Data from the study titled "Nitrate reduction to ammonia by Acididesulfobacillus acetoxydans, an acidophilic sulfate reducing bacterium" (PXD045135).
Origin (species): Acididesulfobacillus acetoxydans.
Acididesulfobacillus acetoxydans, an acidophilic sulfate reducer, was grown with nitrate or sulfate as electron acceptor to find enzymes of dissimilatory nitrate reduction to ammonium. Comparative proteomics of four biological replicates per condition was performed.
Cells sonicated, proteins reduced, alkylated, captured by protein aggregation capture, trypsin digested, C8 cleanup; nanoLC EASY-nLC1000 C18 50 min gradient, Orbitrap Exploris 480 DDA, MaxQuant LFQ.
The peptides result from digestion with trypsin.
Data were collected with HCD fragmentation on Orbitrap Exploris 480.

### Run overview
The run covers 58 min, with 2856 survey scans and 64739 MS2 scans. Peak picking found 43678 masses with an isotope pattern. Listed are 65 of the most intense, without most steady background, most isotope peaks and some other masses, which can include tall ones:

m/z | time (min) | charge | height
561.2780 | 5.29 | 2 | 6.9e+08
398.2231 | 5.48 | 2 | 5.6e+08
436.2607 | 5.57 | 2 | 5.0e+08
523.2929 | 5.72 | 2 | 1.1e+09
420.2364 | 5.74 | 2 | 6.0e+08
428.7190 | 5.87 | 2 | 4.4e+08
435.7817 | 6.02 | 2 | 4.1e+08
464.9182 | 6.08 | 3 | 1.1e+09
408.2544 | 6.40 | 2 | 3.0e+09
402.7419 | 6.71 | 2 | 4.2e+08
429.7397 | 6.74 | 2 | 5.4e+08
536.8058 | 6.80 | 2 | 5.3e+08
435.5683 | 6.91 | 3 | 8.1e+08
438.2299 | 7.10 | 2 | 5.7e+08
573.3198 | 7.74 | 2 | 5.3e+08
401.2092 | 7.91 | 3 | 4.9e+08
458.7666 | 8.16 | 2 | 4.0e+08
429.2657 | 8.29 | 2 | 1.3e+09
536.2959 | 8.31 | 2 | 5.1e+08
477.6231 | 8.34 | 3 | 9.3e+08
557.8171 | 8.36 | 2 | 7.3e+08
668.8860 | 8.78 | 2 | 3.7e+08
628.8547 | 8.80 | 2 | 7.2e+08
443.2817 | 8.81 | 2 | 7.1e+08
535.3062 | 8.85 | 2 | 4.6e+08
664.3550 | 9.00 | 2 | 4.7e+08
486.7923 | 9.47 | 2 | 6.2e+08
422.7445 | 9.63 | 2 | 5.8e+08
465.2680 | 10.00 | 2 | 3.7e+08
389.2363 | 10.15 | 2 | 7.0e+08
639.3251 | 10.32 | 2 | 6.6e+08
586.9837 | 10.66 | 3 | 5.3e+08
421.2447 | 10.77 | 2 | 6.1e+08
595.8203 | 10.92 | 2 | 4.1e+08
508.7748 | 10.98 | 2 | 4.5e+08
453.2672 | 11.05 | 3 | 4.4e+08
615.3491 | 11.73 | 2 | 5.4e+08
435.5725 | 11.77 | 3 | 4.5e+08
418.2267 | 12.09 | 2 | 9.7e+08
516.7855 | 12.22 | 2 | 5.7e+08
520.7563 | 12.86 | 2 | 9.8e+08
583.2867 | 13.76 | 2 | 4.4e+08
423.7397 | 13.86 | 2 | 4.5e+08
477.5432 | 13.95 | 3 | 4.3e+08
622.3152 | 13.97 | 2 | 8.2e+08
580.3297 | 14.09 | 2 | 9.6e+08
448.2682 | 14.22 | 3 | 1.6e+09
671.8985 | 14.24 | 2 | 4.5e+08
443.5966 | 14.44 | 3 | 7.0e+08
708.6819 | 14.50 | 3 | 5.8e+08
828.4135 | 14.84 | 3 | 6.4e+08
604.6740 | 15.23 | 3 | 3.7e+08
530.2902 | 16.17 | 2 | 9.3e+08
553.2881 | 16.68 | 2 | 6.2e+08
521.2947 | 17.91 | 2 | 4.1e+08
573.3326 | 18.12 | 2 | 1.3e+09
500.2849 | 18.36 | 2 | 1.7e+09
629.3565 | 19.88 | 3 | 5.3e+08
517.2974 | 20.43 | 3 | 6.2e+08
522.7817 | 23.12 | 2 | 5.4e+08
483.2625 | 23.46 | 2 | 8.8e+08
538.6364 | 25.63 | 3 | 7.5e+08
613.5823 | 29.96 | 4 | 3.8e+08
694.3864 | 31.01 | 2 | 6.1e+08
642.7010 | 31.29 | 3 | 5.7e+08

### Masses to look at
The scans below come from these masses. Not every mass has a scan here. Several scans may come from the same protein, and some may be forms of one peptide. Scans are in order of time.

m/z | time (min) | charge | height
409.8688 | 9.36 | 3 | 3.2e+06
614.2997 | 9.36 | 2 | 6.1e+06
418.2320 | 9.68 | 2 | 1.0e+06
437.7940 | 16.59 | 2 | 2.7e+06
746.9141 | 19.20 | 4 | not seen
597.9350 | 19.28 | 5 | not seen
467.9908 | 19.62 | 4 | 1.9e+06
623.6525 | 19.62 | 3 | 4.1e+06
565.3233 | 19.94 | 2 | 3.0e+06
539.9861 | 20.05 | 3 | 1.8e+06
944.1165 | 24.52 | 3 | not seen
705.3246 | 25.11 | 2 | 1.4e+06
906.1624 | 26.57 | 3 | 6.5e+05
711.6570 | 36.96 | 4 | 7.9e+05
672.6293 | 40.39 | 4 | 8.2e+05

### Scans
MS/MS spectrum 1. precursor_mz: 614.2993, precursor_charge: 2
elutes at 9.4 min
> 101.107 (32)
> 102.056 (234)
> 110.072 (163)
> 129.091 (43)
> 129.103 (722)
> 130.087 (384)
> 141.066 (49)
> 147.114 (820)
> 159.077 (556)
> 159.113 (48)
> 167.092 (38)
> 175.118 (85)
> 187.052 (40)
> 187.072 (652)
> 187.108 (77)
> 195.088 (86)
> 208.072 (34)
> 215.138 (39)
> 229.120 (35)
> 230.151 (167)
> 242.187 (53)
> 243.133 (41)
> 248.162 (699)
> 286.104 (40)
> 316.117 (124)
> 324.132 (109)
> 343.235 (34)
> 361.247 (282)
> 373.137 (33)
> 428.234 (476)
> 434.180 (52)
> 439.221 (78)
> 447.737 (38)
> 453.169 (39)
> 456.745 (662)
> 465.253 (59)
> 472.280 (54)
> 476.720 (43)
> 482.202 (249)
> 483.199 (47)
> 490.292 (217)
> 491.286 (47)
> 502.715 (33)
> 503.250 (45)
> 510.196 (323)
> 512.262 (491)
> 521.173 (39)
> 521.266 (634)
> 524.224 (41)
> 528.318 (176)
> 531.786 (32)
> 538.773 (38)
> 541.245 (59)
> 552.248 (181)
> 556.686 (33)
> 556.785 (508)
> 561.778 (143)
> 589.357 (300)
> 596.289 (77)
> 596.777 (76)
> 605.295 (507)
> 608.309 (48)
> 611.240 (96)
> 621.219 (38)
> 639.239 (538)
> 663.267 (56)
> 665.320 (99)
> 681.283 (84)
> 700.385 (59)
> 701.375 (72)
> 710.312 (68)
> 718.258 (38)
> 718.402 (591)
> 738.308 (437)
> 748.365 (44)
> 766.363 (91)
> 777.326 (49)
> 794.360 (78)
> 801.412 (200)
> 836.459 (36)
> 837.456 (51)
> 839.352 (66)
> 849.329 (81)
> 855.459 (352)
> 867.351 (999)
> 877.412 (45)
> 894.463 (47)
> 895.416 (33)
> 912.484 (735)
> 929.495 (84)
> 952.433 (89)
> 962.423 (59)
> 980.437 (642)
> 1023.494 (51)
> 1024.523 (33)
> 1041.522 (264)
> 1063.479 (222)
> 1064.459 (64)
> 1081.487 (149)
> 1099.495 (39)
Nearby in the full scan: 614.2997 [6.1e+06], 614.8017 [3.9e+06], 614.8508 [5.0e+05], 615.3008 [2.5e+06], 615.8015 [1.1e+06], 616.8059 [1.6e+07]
Suggested sequence: DAEGHEVELTK (confidence 99%)
From: Oligopeptidase F (DEACI_1797, A0A8S0WN92)
Fragment matches: y1 = 147.11; y2 = 248.16; y3 = 361.25; y4 = 490.29; y5 = 589.36; y6 = 718.40; y7 = 855.46; y7 2+ = 428.23; y8 = 912.48; y8 2+ = 456.75; y9 = 1041.52; y9 2+ = 521.27; y10 2+ = 556.79; b2 = 187.07; b3 = 316.12; b4 = 373.14; b5 = 510.20; b6 = 639.24; b7 = 738.31; b8 = 867.35; b8 2+ = 434.18; b9 = 980.44; b10 = 1081.49; b10 2+ = 541.25; y1-H2O = 129.10; y1-NH3 = 130.09; y2-H2O = 230.15; y3-H2O = 343.24; y4-H2O = 472.28; y6-H2O = 700.39; y6-NH3 = 701.38; y7-H2O = 837.46; y8-H2O 2+ = 447.74; y9-H2O 2+ = 512.26; b9-H2O = 962.42; b10-H2O = 1063.48; a2 = 159.08; a5 = 482.20; a7 = 710.31; a8 = 839.35; prec-H2O 2+ = 605.30; internal-GH-CO = 167.09; internal-GH = 195.09; internal-LT = 215.14; internal-EV = 229.12; internal-EGH = 324.13; immonium K = 101.11; immonium E = 102.06; immonium H = 110.07

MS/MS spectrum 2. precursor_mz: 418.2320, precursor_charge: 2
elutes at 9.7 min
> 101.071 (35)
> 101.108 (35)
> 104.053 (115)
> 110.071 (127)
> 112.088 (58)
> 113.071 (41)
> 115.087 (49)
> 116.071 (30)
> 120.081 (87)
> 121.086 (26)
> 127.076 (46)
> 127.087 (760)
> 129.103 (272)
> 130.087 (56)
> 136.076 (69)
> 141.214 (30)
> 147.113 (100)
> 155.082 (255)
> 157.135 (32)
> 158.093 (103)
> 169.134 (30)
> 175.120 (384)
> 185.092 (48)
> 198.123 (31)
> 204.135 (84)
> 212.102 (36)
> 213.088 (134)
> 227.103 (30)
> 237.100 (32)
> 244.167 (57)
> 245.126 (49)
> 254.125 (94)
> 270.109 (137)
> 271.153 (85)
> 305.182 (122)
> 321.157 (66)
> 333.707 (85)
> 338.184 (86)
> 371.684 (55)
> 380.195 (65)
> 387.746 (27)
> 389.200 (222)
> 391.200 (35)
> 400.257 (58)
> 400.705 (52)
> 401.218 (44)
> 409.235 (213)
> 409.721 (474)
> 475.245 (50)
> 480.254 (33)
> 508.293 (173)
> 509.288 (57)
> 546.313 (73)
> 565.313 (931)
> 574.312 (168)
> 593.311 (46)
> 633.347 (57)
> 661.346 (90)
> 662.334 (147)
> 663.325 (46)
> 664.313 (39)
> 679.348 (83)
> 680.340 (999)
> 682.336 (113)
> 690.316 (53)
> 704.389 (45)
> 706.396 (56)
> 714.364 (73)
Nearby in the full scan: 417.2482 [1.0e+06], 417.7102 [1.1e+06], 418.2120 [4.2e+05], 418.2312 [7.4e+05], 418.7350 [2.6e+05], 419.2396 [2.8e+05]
Suggested sequence: RGGGGYLR (confidence 90%)
From: Transcriptional regulator CtsR (DEACI_0689, A0A8S0X3F1)
Fragment matches: y1 = 175.12; y4 = 508.29; y5 = 565.31; b3 = 271.15; b7 = 661.35; y1-NH3 = 158.09; y7-NH3 = 662.33; b3-NH3 = 254.13; a7 = 633.35; prec-NH3 2+ = 409.72; internal-GGYL = 391.20; immonium R-NH3 = 112.09; immonium Y = 136.08

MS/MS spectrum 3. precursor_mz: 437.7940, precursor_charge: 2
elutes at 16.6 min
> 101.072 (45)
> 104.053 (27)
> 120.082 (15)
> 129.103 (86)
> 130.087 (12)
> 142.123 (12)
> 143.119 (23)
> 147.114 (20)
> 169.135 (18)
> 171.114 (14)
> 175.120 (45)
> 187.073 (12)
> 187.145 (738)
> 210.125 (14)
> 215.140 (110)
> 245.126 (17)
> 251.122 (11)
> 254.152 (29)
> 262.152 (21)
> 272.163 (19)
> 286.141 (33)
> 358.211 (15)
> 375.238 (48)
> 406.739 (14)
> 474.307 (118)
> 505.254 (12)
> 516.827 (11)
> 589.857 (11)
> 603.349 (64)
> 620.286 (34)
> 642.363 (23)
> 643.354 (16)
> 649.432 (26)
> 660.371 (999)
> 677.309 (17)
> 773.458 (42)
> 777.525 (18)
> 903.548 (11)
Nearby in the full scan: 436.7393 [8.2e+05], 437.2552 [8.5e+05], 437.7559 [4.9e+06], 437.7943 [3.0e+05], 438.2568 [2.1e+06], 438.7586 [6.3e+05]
Suggested sequence: PKYLLLK (confidence 90%)
From: Papain cysteine protease (DEACI_0557, A0A8S0XBP0)
Fragment matches: y1 = 147.11; y5 = 649.43; y6 = 777.53; y1-H2O = 129.10; y1-NH3 = 130.09
Further peaks fit a co-eluting peptide: TLGEVLSR/2 at m/z 437.76, with y1 = 175.12; b2 = 215.14; y2 = 262.15; b3 = 272.16; y3 = 375.24; y4 = 474.31; y5 = 603.35; y6 = 660.37

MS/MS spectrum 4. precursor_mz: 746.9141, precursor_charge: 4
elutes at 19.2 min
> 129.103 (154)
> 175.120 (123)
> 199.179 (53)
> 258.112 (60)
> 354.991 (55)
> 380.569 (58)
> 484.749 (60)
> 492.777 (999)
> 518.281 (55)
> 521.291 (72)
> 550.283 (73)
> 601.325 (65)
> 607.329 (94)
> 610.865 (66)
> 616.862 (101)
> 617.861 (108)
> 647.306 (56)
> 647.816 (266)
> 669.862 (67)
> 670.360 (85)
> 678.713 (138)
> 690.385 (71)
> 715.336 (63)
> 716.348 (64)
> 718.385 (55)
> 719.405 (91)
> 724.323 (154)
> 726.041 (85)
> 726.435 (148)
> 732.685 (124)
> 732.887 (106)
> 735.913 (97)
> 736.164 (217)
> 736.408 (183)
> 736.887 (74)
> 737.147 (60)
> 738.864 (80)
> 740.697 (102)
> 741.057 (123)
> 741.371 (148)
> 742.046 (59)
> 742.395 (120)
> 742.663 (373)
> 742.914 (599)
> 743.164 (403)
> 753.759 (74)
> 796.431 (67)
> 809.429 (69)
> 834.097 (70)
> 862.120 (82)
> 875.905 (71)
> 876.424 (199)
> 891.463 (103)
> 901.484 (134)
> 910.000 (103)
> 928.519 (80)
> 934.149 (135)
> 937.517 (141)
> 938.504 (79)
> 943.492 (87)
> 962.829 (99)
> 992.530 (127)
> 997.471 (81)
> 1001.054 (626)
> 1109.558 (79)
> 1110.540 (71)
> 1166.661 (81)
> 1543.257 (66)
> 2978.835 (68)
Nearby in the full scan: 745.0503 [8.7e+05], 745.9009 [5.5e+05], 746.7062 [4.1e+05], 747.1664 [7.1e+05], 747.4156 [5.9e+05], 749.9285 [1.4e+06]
Suggested sequence: RTQVIQPETLPQVRPAADAPMASRPVR (confidence 90%)
From: Uncharacterized protein (DEACI_1926, A0A8S0W814)
Fragment matches: y1 = 175.12; y9 2+ = 492.78; y13 2+ = 669.86; y17 2+ = 910.00; y22 3+ = 796.43; b6 = 726.44; b10 = 1166.66; b18 2+ = 1001.05; b26 3+ = 937.52; y17-NH3 2+ = 901.48; b9-H2O 2+ = 518.28; b18-NH3 2+ = 992.53; prec-NH3 4+ = 742.66; internal-AAD = 258.11; y13 2+ isotope = 670.36; prec-NH3 4+ isotope = 742.91; prec-NH3 4+ 2nd isotope = 743.16

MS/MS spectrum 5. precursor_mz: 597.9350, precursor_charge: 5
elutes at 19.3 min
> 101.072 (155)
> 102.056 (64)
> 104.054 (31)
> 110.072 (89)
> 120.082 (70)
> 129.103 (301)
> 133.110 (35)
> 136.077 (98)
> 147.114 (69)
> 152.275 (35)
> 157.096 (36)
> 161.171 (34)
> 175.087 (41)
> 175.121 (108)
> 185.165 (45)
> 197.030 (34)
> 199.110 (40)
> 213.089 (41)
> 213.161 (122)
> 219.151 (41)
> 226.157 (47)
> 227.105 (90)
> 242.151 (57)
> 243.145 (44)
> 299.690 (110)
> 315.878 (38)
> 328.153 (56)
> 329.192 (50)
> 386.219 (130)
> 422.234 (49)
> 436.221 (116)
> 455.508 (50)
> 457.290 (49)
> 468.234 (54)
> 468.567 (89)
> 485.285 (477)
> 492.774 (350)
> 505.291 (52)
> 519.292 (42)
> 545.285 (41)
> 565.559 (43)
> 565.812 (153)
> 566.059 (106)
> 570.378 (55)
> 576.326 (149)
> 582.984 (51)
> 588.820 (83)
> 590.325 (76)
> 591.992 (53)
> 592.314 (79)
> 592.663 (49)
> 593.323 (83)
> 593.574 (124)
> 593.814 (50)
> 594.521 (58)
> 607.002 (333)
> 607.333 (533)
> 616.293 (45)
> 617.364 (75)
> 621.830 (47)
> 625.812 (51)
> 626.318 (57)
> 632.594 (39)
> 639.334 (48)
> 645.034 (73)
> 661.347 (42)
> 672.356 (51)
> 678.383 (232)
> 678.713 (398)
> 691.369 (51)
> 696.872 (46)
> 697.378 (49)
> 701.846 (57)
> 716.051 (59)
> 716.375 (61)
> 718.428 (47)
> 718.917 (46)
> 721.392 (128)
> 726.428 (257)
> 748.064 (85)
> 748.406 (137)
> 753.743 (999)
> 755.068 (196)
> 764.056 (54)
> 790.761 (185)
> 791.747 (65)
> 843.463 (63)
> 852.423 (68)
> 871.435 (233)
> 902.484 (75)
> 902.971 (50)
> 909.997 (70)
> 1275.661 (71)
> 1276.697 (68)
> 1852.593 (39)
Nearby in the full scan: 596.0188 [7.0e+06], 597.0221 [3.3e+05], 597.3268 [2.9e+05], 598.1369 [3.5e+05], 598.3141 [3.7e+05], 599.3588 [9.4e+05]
Suggested sequence: RTQVIQPETLPQVRPAADAPMASRPVR as its M+1 isotope (confidence 90%)
From: Uncharacterized protein (DEACI_1926, A0A8S0W814)
Fragment matches: y1 = 175.12; y9 2+ = 492.77; y17 2+ = 910.00; y17 3+ = 607.00; y19 3+ = 678.38; y20 3+ = 721.39; y21 3+ = 753.74; b3 = 386.22; b4 = 485.29; b4 2+ = 243.15; b5 2+ = 299.69; b6 = 726.43; y13-NH3 2+ = 661.35; a4 = 457.29; internal-PET = 328.15; immonium Q = 101.07; immonium E = 102.06; immonium M = 104.05; y17 3+ isotope = 607.33; y19 3+ isotope = 678.71

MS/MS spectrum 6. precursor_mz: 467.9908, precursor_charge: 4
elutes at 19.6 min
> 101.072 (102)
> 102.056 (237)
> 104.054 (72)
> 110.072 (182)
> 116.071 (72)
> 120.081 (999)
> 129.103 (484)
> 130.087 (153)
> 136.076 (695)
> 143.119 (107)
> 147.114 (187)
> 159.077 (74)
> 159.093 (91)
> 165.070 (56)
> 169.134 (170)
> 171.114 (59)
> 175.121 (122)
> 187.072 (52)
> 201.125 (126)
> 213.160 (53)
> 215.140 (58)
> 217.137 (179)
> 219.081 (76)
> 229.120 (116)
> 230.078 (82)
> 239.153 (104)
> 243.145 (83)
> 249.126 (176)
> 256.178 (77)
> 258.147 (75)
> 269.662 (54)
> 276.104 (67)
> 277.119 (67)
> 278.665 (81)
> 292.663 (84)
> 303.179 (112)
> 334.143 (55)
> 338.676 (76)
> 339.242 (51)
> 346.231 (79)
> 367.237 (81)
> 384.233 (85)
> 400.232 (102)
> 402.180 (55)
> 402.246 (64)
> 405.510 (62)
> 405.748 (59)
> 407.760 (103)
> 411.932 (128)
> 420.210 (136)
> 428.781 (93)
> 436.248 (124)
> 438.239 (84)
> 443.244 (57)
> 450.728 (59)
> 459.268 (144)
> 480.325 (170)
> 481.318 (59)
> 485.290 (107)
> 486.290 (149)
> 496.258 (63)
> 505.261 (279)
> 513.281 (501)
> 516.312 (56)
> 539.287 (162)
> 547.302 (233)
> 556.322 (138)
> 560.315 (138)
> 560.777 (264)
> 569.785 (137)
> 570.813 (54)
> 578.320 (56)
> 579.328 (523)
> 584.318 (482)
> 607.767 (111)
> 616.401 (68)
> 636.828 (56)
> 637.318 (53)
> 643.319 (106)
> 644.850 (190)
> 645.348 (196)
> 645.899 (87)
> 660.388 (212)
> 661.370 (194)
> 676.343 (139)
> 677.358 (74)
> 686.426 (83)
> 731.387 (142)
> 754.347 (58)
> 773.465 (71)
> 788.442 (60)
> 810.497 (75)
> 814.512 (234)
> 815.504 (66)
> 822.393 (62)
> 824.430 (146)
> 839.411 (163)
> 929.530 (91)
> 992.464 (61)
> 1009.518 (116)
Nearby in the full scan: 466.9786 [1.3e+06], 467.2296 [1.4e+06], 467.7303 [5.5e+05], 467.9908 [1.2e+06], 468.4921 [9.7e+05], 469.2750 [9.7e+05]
Suggested sequence: VRQEAFEGLYHTYQK (confidence 99%)
From: Oligopeptidase F (DEACI_1797, A0A8S0WN92)
Fragment matches: y1 = 147.11; y3 = 438.24; y4 = 539.29; y5 = 676.34; y5 2+ = 338.68; y6 = 839.41; y6 2+ = 420.21; y8 = 1009.52; y8 2+ = 505.26; y9 2+ = 569.79; y10 2+ = 643.32; b2 = 256.18; b4 = 513.28; b5 = 584.32; b5 2+ = 292.66; b6 = 731.39; y1-H2O = 129.10; y1-NH3 = 130.09; y2-NH3 = 258.15; y6-NH3 = 822.39; y9-H2O 2+ = 560.78; b2-NH3 = 239.15; b4-NH3 = 496.26; a4 = 485.29; a5 = 556.32; internal-GL-CO = 143.12; internal-EG-CO = 159.08; internal-GL = 171.11; internal-EG = 187.07; internal-FE-CO = 249.13; internal-FE = 277.12; internal-FEG = 334.14; internal-YHT = 402.18; immonium Q = 101.07; immonium E = 102.06; immonium H = 110.07; immonium F = 120.08; immonium Y = 136.08

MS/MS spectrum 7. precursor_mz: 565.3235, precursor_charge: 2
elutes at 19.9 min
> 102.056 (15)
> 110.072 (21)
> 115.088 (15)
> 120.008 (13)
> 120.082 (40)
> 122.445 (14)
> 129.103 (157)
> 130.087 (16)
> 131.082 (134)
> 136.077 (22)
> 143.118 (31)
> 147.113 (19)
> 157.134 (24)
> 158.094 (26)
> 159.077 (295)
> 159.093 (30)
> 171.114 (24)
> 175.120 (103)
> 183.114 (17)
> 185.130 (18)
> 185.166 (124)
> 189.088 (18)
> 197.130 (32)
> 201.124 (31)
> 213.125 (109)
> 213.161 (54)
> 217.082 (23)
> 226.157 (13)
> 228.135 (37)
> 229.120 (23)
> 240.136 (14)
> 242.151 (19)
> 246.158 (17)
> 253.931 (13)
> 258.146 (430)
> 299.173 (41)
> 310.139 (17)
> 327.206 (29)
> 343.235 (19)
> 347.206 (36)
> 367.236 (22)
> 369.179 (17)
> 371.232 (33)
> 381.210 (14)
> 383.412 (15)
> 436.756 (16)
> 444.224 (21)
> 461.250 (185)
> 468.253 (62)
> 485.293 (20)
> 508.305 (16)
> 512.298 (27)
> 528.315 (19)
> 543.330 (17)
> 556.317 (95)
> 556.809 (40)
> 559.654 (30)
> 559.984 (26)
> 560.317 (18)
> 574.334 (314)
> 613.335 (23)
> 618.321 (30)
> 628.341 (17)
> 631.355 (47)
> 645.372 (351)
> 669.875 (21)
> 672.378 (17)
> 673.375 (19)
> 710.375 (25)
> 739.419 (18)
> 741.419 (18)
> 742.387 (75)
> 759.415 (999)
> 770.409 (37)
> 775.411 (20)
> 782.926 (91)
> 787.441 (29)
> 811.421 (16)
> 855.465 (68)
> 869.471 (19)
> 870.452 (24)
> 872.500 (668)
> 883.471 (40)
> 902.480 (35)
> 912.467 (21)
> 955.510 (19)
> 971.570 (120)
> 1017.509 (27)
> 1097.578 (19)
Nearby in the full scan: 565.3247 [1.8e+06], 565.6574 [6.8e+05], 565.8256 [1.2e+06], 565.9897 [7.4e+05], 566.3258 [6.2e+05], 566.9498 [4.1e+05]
Suggested sequence: SAVLNALNTAR (confidence 99%)
From: tRNA N6-adenosine threonylcarbamoyltransferase (tsaD, A0A8S0W2J0)
Fragment matches: y1 = 175.12; y2 = 246.16; y3 = 347.21; y4 = 461.25; y5 = 574.33; y6 = 645.37; y7 = 759.42; y8 = 872.50; y8 2+ = 436.76; y9 = 971.57; b2 = 159.08; b3 = 258.15; b4 = 371.23; b6 = 556.32; y1-NH3 = 158.09; y4-NH3 = 444.22; y6-NH3 = 628.34; y7-NH3 = 742.39; b3-H2O = 240.14; b5-NH3 = 468.25; a2 = 131.08; a4 = 343.24; a6 = 528.32; prec-NH3 2+ = 556.81; internal-AV-CO = 143.12; internal-AL-CO = 157.13; internal-AV = 171.11; internal-AL = 185.13; internal-VL-CO = 185.17; internal-VL = 213.16; internal-LN = 228.14; internal-LNA = 299.17; internal-VLN = 327.21

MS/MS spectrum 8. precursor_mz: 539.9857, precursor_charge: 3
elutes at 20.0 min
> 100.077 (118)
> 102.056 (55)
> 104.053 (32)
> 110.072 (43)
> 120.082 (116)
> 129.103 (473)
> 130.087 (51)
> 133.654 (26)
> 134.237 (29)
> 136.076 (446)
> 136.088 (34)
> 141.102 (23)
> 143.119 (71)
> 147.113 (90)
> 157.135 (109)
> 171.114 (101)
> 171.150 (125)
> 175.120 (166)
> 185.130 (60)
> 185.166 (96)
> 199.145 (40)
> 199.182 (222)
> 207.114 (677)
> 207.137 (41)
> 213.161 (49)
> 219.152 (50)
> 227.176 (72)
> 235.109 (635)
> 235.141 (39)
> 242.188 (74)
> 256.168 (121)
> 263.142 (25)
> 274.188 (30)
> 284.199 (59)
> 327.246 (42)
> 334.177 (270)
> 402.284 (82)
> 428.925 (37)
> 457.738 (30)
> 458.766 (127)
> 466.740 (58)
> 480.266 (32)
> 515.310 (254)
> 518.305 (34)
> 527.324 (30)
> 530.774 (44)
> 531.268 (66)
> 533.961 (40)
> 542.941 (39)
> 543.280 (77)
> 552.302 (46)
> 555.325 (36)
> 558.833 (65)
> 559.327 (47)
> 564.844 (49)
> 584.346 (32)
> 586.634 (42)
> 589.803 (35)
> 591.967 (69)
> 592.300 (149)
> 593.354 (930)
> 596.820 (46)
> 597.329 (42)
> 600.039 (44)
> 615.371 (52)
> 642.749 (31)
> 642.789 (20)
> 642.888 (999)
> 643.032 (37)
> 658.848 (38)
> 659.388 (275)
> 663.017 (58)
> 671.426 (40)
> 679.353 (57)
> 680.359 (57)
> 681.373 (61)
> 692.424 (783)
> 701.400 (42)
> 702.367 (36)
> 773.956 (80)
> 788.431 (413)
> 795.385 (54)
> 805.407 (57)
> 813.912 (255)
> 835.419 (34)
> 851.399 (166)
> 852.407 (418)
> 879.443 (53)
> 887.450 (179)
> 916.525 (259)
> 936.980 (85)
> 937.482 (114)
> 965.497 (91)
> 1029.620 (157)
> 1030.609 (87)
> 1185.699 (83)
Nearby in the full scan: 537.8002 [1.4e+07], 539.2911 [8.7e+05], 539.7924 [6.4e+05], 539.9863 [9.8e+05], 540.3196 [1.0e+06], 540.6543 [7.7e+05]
Suggested sequence: AYVVGVLKEGAEKVR (confidence 99%)
From: Tryptophan--tRNA ligase (trpS, A0A8S0XAT2)
Fragment matches: y1 = 175.12; y2 = 274.19; y3 = 402.28; y6 = 659.39; y7 = 788.43; y8 = 916.53; y8 2+ = 458.77; y9 = 1029.62; y9 2+ = 515.31; y10 2+ = 564.84; y11 = 1185.70; y11 2+ = 593.35; y12 2+ = 642.89; y12 3+ = 428.93; y13 2+ = 692.42; y14 2+ = 773.96; b2 = 235.11; b3 = 334.18; a2 = 207.11; internal-VV-CO = 171.15; internal-VL-CO = 185.17; internal-VV = 199.15; internal-VL = 213.16; internal-LK = 242.19; internal-VVG = 256.17; internal-YV = 263.14; immonium E = 102.06; immonium Y = 136.08

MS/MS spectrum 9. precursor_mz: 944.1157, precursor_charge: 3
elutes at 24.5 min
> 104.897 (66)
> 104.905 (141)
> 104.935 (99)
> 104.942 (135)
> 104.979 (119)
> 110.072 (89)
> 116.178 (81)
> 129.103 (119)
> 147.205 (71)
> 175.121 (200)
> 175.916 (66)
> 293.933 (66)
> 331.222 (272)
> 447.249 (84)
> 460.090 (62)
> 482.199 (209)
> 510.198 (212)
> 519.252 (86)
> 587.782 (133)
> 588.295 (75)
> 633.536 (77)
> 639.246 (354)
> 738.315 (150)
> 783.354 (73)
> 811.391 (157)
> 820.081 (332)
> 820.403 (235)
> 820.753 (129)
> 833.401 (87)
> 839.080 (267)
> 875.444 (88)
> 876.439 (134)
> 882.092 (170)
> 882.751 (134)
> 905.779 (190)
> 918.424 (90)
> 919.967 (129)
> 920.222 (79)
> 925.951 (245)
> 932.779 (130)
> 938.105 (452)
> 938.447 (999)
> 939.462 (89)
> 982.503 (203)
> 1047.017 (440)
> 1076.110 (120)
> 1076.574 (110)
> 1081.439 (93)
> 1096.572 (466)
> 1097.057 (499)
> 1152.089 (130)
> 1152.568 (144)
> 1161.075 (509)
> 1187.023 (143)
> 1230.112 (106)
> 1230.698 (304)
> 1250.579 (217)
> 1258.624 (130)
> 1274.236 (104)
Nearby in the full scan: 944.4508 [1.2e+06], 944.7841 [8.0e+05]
Compared with scan 1, this peptide measures about 1602.74 Da heavier. Recurring here: that scan's b5, b6 and b7.
Suggested sequence: DAEGHEVELTKGNYLHFMESPDRR (confidence 90%)
From: Oligopeptidase F (DEACI_1797, A0A8S0WN92)
Fragment matches: y1 = 175.12; y2 = 331.22; y8 2+ = 519.25; y9 2+ = 587.78; y13 2+ = 811.39; y14 2+ = 875.44; y15 2+ = 925.95; y16 2+ = 982.50; y17 2+ = 1047.02; y18 2+ = 1096.57; y19 2+ = 1161.08; y21 3+ = 839.08; y23 3+ = 905.78; b5 = 510.20; b6 = 639.25; b7 = 738.32; b22 2+ = 1250.58; y19-H2O 2+ = 1152.09; y19-NH3 2+ = 1152.57; b15-NH3 2+ = 820.40; prec-H2O 3+ = 938.11; prec-NH3 3+ = 938.45; immonium H = 110.07

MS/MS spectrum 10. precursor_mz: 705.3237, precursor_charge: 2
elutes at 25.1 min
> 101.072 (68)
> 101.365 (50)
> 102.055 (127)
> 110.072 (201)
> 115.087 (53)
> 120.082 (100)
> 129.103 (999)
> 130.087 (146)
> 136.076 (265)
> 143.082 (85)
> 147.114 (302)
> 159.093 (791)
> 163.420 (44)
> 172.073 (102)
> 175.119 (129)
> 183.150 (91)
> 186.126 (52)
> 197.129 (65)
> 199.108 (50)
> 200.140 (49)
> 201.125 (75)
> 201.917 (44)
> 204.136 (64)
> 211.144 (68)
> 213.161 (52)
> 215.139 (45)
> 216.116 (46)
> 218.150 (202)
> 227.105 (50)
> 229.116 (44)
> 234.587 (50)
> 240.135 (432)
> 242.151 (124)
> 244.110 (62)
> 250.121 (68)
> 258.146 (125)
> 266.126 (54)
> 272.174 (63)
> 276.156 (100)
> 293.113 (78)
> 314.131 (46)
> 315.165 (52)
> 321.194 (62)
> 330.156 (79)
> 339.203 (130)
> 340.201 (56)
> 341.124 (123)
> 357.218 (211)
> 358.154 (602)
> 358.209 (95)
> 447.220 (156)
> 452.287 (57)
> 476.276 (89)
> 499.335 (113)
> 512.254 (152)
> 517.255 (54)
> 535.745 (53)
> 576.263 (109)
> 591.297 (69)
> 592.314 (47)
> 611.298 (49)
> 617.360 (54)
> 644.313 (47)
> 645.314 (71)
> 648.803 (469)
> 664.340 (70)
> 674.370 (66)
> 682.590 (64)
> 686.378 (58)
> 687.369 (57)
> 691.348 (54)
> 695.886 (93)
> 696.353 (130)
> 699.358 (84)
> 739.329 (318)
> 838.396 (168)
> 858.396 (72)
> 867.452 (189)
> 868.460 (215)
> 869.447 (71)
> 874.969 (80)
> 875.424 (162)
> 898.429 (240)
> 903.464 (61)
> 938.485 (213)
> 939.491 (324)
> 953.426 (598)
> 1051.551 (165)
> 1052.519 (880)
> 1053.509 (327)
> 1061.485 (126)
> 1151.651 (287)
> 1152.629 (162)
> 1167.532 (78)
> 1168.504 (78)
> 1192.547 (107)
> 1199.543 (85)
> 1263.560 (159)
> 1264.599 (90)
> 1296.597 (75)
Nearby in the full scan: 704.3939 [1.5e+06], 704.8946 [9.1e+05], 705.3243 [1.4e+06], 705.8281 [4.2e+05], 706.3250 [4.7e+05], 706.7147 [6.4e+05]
Suggested sequence: NGWVDVYENEGK (confidence 99%)
From: Oligopeptidase F (DEACI_1797, A0A8S0WN92)
Fragment matches: y1 = 147.11; y2 = 204.14; y4 = 447.22; y5 = 576.26; y6 = 739.33; y7 = 838.40; y8 = 953.43; b2 = 172.07; b3 = 358.15; y1-H2O = 129.10; y1-NH3 = 130.09; y2-H2O = 186.13; y3-H2O = 315.17; b3-NH3 = 341.12; a3 = 330.16; immonium E = 102.06; immonium Y = 136.08; immonium W = 159.09
Further peaks fit a co-eluting peptide: EKVLAYLDTVEK/2 at m/z 704.39, with b2 = 258.15; y2 = 276.16; b3 = 357.22; y4 = 476.28; y5 = 591.30; y7 = 867.45; y8 = 938.49

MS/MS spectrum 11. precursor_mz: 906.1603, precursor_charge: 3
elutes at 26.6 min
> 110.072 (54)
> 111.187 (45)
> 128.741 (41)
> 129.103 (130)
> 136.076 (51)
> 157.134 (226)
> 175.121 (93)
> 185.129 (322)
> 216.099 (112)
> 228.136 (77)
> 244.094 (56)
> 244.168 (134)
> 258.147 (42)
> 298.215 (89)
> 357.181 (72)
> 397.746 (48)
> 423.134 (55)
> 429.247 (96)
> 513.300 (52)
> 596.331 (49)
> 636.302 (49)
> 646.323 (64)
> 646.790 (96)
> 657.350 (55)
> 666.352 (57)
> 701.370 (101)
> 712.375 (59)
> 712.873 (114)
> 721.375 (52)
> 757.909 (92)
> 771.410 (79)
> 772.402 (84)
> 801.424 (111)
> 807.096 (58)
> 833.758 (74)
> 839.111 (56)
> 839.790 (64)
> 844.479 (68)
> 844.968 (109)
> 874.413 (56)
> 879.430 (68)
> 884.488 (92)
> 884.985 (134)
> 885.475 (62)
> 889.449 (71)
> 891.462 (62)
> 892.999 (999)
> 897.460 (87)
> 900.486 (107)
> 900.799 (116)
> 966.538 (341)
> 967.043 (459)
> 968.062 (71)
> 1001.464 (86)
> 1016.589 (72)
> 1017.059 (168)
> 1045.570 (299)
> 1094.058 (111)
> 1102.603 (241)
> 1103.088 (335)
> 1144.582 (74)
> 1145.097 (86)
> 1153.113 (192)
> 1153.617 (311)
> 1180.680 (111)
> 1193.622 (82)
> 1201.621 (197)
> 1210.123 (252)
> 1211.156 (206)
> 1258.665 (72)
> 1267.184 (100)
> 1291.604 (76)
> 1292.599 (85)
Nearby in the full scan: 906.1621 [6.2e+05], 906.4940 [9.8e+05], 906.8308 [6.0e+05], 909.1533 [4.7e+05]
Suggested sequence: ALLNTNGTFPPEIRHLGINQTANPK (confidence 99%)
From: Xanthine and CO dehydrogenases maturation factor, XdhC/CoxF (DEACI_2474, A0A8S0Y391)
Fragment matches: y2 = 244.17; y4 = 429.25; y7 = 772.40; y8 = 885.48; y15 2+ = 844.48; y16 2+ = 893.00; y17 2+ = 966.54; y18 2+ = 1017.06; y19 2+ = 1045.57; y20 2+ = 1102.60; y21 2+ = 1153.11; y22 2+ = 1210.12; y22 3+ = 807.10; b2 = 185.13; b3 = 298.22; b5 = 513.30; y1-H2O = 129.10; y16-NH3 2+ = 884.49; y20-NH3 2+ = 1094.06; y21-NH3 2+ = 1144.58; y22-NH3 2+ = 1201.62; b7-H2O = 666.35; a2 = 157.13; prec-NH3 3+ = 900.49; internal-NT = 216.10; internal-LN = 228.14; immonium H = 110.07; y16-NH3 2+ isotope = 884.99; y17 2+ isotope = 967.04; y21 2+ isotope = 1153.62

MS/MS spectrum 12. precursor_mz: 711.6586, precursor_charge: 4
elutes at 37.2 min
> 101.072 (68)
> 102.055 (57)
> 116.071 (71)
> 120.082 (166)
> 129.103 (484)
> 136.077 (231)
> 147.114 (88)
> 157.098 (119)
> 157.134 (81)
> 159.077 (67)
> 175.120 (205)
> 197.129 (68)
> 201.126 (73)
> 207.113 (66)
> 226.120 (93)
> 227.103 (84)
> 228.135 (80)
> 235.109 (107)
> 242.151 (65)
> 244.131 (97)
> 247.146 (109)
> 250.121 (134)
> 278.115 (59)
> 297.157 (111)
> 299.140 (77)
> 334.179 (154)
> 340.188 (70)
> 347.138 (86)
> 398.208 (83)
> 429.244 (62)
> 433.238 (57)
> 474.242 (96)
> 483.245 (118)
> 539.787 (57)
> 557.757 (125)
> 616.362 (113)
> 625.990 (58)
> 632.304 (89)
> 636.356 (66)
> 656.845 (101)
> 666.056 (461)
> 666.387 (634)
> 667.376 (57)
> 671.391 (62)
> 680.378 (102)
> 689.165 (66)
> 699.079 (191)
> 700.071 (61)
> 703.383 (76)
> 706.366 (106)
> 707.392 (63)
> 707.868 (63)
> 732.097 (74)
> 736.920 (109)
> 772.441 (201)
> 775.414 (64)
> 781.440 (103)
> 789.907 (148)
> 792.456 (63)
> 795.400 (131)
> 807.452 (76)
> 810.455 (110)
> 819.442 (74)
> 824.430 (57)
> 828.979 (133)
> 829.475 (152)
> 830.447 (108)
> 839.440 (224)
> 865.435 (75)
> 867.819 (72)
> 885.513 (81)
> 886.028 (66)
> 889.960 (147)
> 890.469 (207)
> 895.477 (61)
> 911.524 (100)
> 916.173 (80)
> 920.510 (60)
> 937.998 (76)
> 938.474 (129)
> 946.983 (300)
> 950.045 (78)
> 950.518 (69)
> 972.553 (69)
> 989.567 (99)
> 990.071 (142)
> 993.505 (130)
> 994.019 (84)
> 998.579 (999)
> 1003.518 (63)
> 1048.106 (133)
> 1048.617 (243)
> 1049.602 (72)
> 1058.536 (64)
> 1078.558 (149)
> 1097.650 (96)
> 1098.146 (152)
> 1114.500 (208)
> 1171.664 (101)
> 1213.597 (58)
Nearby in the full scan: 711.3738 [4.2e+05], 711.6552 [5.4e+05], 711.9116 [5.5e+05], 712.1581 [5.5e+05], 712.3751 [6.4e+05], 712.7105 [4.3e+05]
Suggested sequence: VGSATSFVVPELLALEPKRFEELRR (confidence 99%)
From: Oligopeptidase F (DEACI_1797, A0A8S0WN92)
Fragment matches: y1 = 175.12; y10 2+ = 680.38; y11 2+ = 736.92; y12 2+ = 772.44; y13 2+ = 828.98; y14 2+ = 885.51; y15 2+ = 950.05; y16 2+ = 998.58; y16 3+ = 666.06; y17 2+ = 1048.11; y17 3+ = 699.08; y18 2+ = 1097.65; y18 3+ = 732.10; b2 = 157.10; b3 = 244.13; y16-NH3 2+ = 990.07; b3-H2O = 226.12; b4-H2O = 297.16; b5-H2O = 398.21; b7-H2O = 632.30; b9-H2O = 830.45; b19-NH3 2+ = 989.57; a2 = 129.10; prec-NH3 4+ = 707.39; internal-SFV = 334.18; internal-PEL = 340.19; immonium E = 102.06; immonium F = 120.08; y16 3+ isotope = 666.39; y13 2+ isotope = 829.48; y18 2+ isotope = 1098.15

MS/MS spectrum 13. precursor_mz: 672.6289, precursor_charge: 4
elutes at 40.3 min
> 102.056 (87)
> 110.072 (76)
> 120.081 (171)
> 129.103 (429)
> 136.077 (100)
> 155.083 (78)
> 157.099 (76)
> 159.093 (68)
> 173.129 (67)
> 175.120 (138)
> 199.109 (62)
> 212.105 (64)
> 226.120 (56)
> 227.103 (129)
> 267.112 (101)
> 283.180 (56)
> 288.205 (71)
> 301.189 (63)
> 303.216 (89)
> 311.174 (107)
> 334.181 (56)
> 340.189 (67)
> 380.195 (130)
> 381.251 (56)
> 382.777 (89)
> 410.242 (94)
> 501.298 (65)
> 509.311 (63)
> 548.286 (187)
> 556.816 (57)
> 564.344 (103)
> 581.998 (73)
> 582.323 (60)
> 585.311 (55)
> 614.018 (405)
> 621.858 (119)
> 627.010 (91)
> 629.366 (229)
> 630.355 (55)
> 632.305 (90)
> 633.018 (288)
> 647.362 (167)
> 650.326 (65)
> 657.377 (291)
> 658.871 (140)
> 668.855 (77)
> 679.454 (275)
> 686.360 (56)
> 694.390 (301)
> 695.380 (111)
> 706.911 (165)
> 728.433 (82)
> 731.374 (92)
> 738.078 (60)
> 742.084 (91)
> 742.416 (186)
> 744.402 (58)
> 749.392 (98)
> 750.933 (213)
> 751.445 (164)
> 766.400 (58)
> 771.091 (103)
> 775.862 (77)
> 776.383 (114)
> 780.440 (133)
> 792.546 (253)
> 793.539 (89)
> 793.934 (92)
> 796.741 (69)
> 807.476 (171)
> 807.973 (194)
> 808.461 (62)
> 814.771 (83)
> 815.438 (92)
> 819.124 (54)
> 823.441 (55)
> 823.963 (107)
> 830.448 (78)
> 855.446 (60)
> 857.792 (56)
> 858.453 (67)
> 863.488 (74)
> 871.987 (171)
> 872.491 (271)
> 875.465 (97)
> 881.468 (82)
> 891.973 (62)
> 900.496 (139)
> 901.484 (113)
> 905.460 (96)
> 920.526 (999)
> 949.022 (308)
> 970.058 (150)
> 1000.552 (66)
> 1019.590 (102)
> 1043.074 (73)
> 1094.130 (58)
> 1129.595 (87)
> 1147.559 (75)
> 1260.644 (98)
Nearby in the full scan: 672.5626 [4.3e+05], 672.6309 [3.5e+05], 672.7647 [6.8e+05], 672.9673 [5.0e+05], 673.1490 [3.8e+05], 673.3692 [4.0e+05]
Compared with scan 12, this peptide measures about 156.12 Da lighter. Recurring here: scan 12's b2 and y1. Moved by the same mass, divided by the ion's charge: that scan's y11 2+ to 658.87 (y10 2+ here), y12 2+ to 694.39 (y11 2+ here), y13 2+ to 750.93 (y12 2+ here), y15 2+ to 871.99 (y14 2+ here), y16 2+ to 920.53 (y15 2+ here).
Suggested sequence: VGSATSFVVPELLALEPKRFEELR (confidence 99%)
From: Oligopeptidase F (DEACI_1797, A0A8S0WN92)
Fragment matches: y1 = 175.12; y2 = 288.21; y10 2+ = 658.87; y11 2+ = 694.39; y12 2+ = 750.93; y13 2+ = 807.48; y14 2+ = 871.99; y15 2+ = 920.53; y15 3+ = 614.02; y16 2+ = 970.06; y17 2+ = 1019.59; y23 3+ = 863.49; b2 = 157.10; b7 = 650.33; b8 = 749.39; y12-NH3 2+ = 742.42; b3-H2O = 226.12; b7-H2O = 632.31; b8-H2O = 731.37; b9-H2O = 830.45; a2 = 129.10; internal-PEL = 340.19; immonium E = 102.06; immonium F = 120.08; y13 2+ isotope = 807.97; y14 2+ isotope = 872.49
Further peaks fit a co-eluting peptide: IGKLPIGIPGGVVVKMEGNTVTVQGPK/4 at m/z 672.90, with y3 = 301.19; y6 = 629.37; b7 = 679.45; y7 = 728.43; y10 = 1000.55; y11 = 1129.60

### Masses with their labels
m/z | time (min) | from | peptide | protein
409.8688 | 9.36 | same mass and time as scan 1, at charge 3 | DAEGHEVELTK | Oligopeptidase F (A0A8S0WN92)
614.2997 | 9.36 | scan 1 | DAEGHEVELTK | Oligopeptidase F (A0A8S0WN92)
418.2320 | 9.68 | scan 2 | RGGGGYLR | Transcriptional regulator CtsR (A0A8S0X3F1)
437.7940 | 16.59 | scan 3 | PKYLLLK | Papain cysteine protease (A0A8S0XBP0)
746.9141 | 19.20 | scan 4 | RTQVIQPETLPQVRPAADAPMASRPVR | Uncharacterized protein (A0A8S0W814)
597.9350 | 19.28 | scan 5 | RTQVIQPETLPQVRPAADAPMASRPVR as its M+1 isotope | Uncharacterized protein (A0A8S0W814)
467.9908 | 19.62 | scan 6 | VRQEAFEGLYHTYQK | Oligopeptidase F (A0A8S0WN92)
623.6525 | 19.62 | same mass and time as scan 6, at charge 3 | VRQEAFEGLYHTYQK | Oligopeptidase F (A0A8S0WN92)
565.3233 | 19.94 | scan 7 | SAVLNALNTAR | tsaD
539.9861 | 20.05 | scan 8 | AYVVGVLKEGAEKVR | trpS
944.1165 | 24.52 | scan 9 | DAEGHEVELTKGNYLHFMESPDRR | Oligopeptidase F (A0A8S0WN92)
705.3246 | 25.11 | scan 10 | NGWVDVYENEGK | Oligopeptidase F (A0A8S0WN92)
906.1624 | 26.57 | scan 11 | ALLNTNGTFPPEIRHLGINQTANPK | Xanthine and CO dehydrogenases maturation factor, XdhC/CoxF (A0A8S0Y391)
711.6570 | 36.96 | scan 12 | VGSATSFVVPELLALEPKRFEELRR | Oligopeptidase F (A0A8S0WN92)
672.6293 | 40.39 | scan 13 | VGSATSFVVPELLALEPKRFEELR | Oligopeptidase F (A0A8S0WN92)

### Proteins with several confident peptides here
- Scans 1, 6, 9, 10, 12 and 13: 6 peptides of Oligopeptidase F (DEACI_1797, A0A8S0WN92). These scans cover residues 106-130, 189-227 and 347-358 of its 603 residues.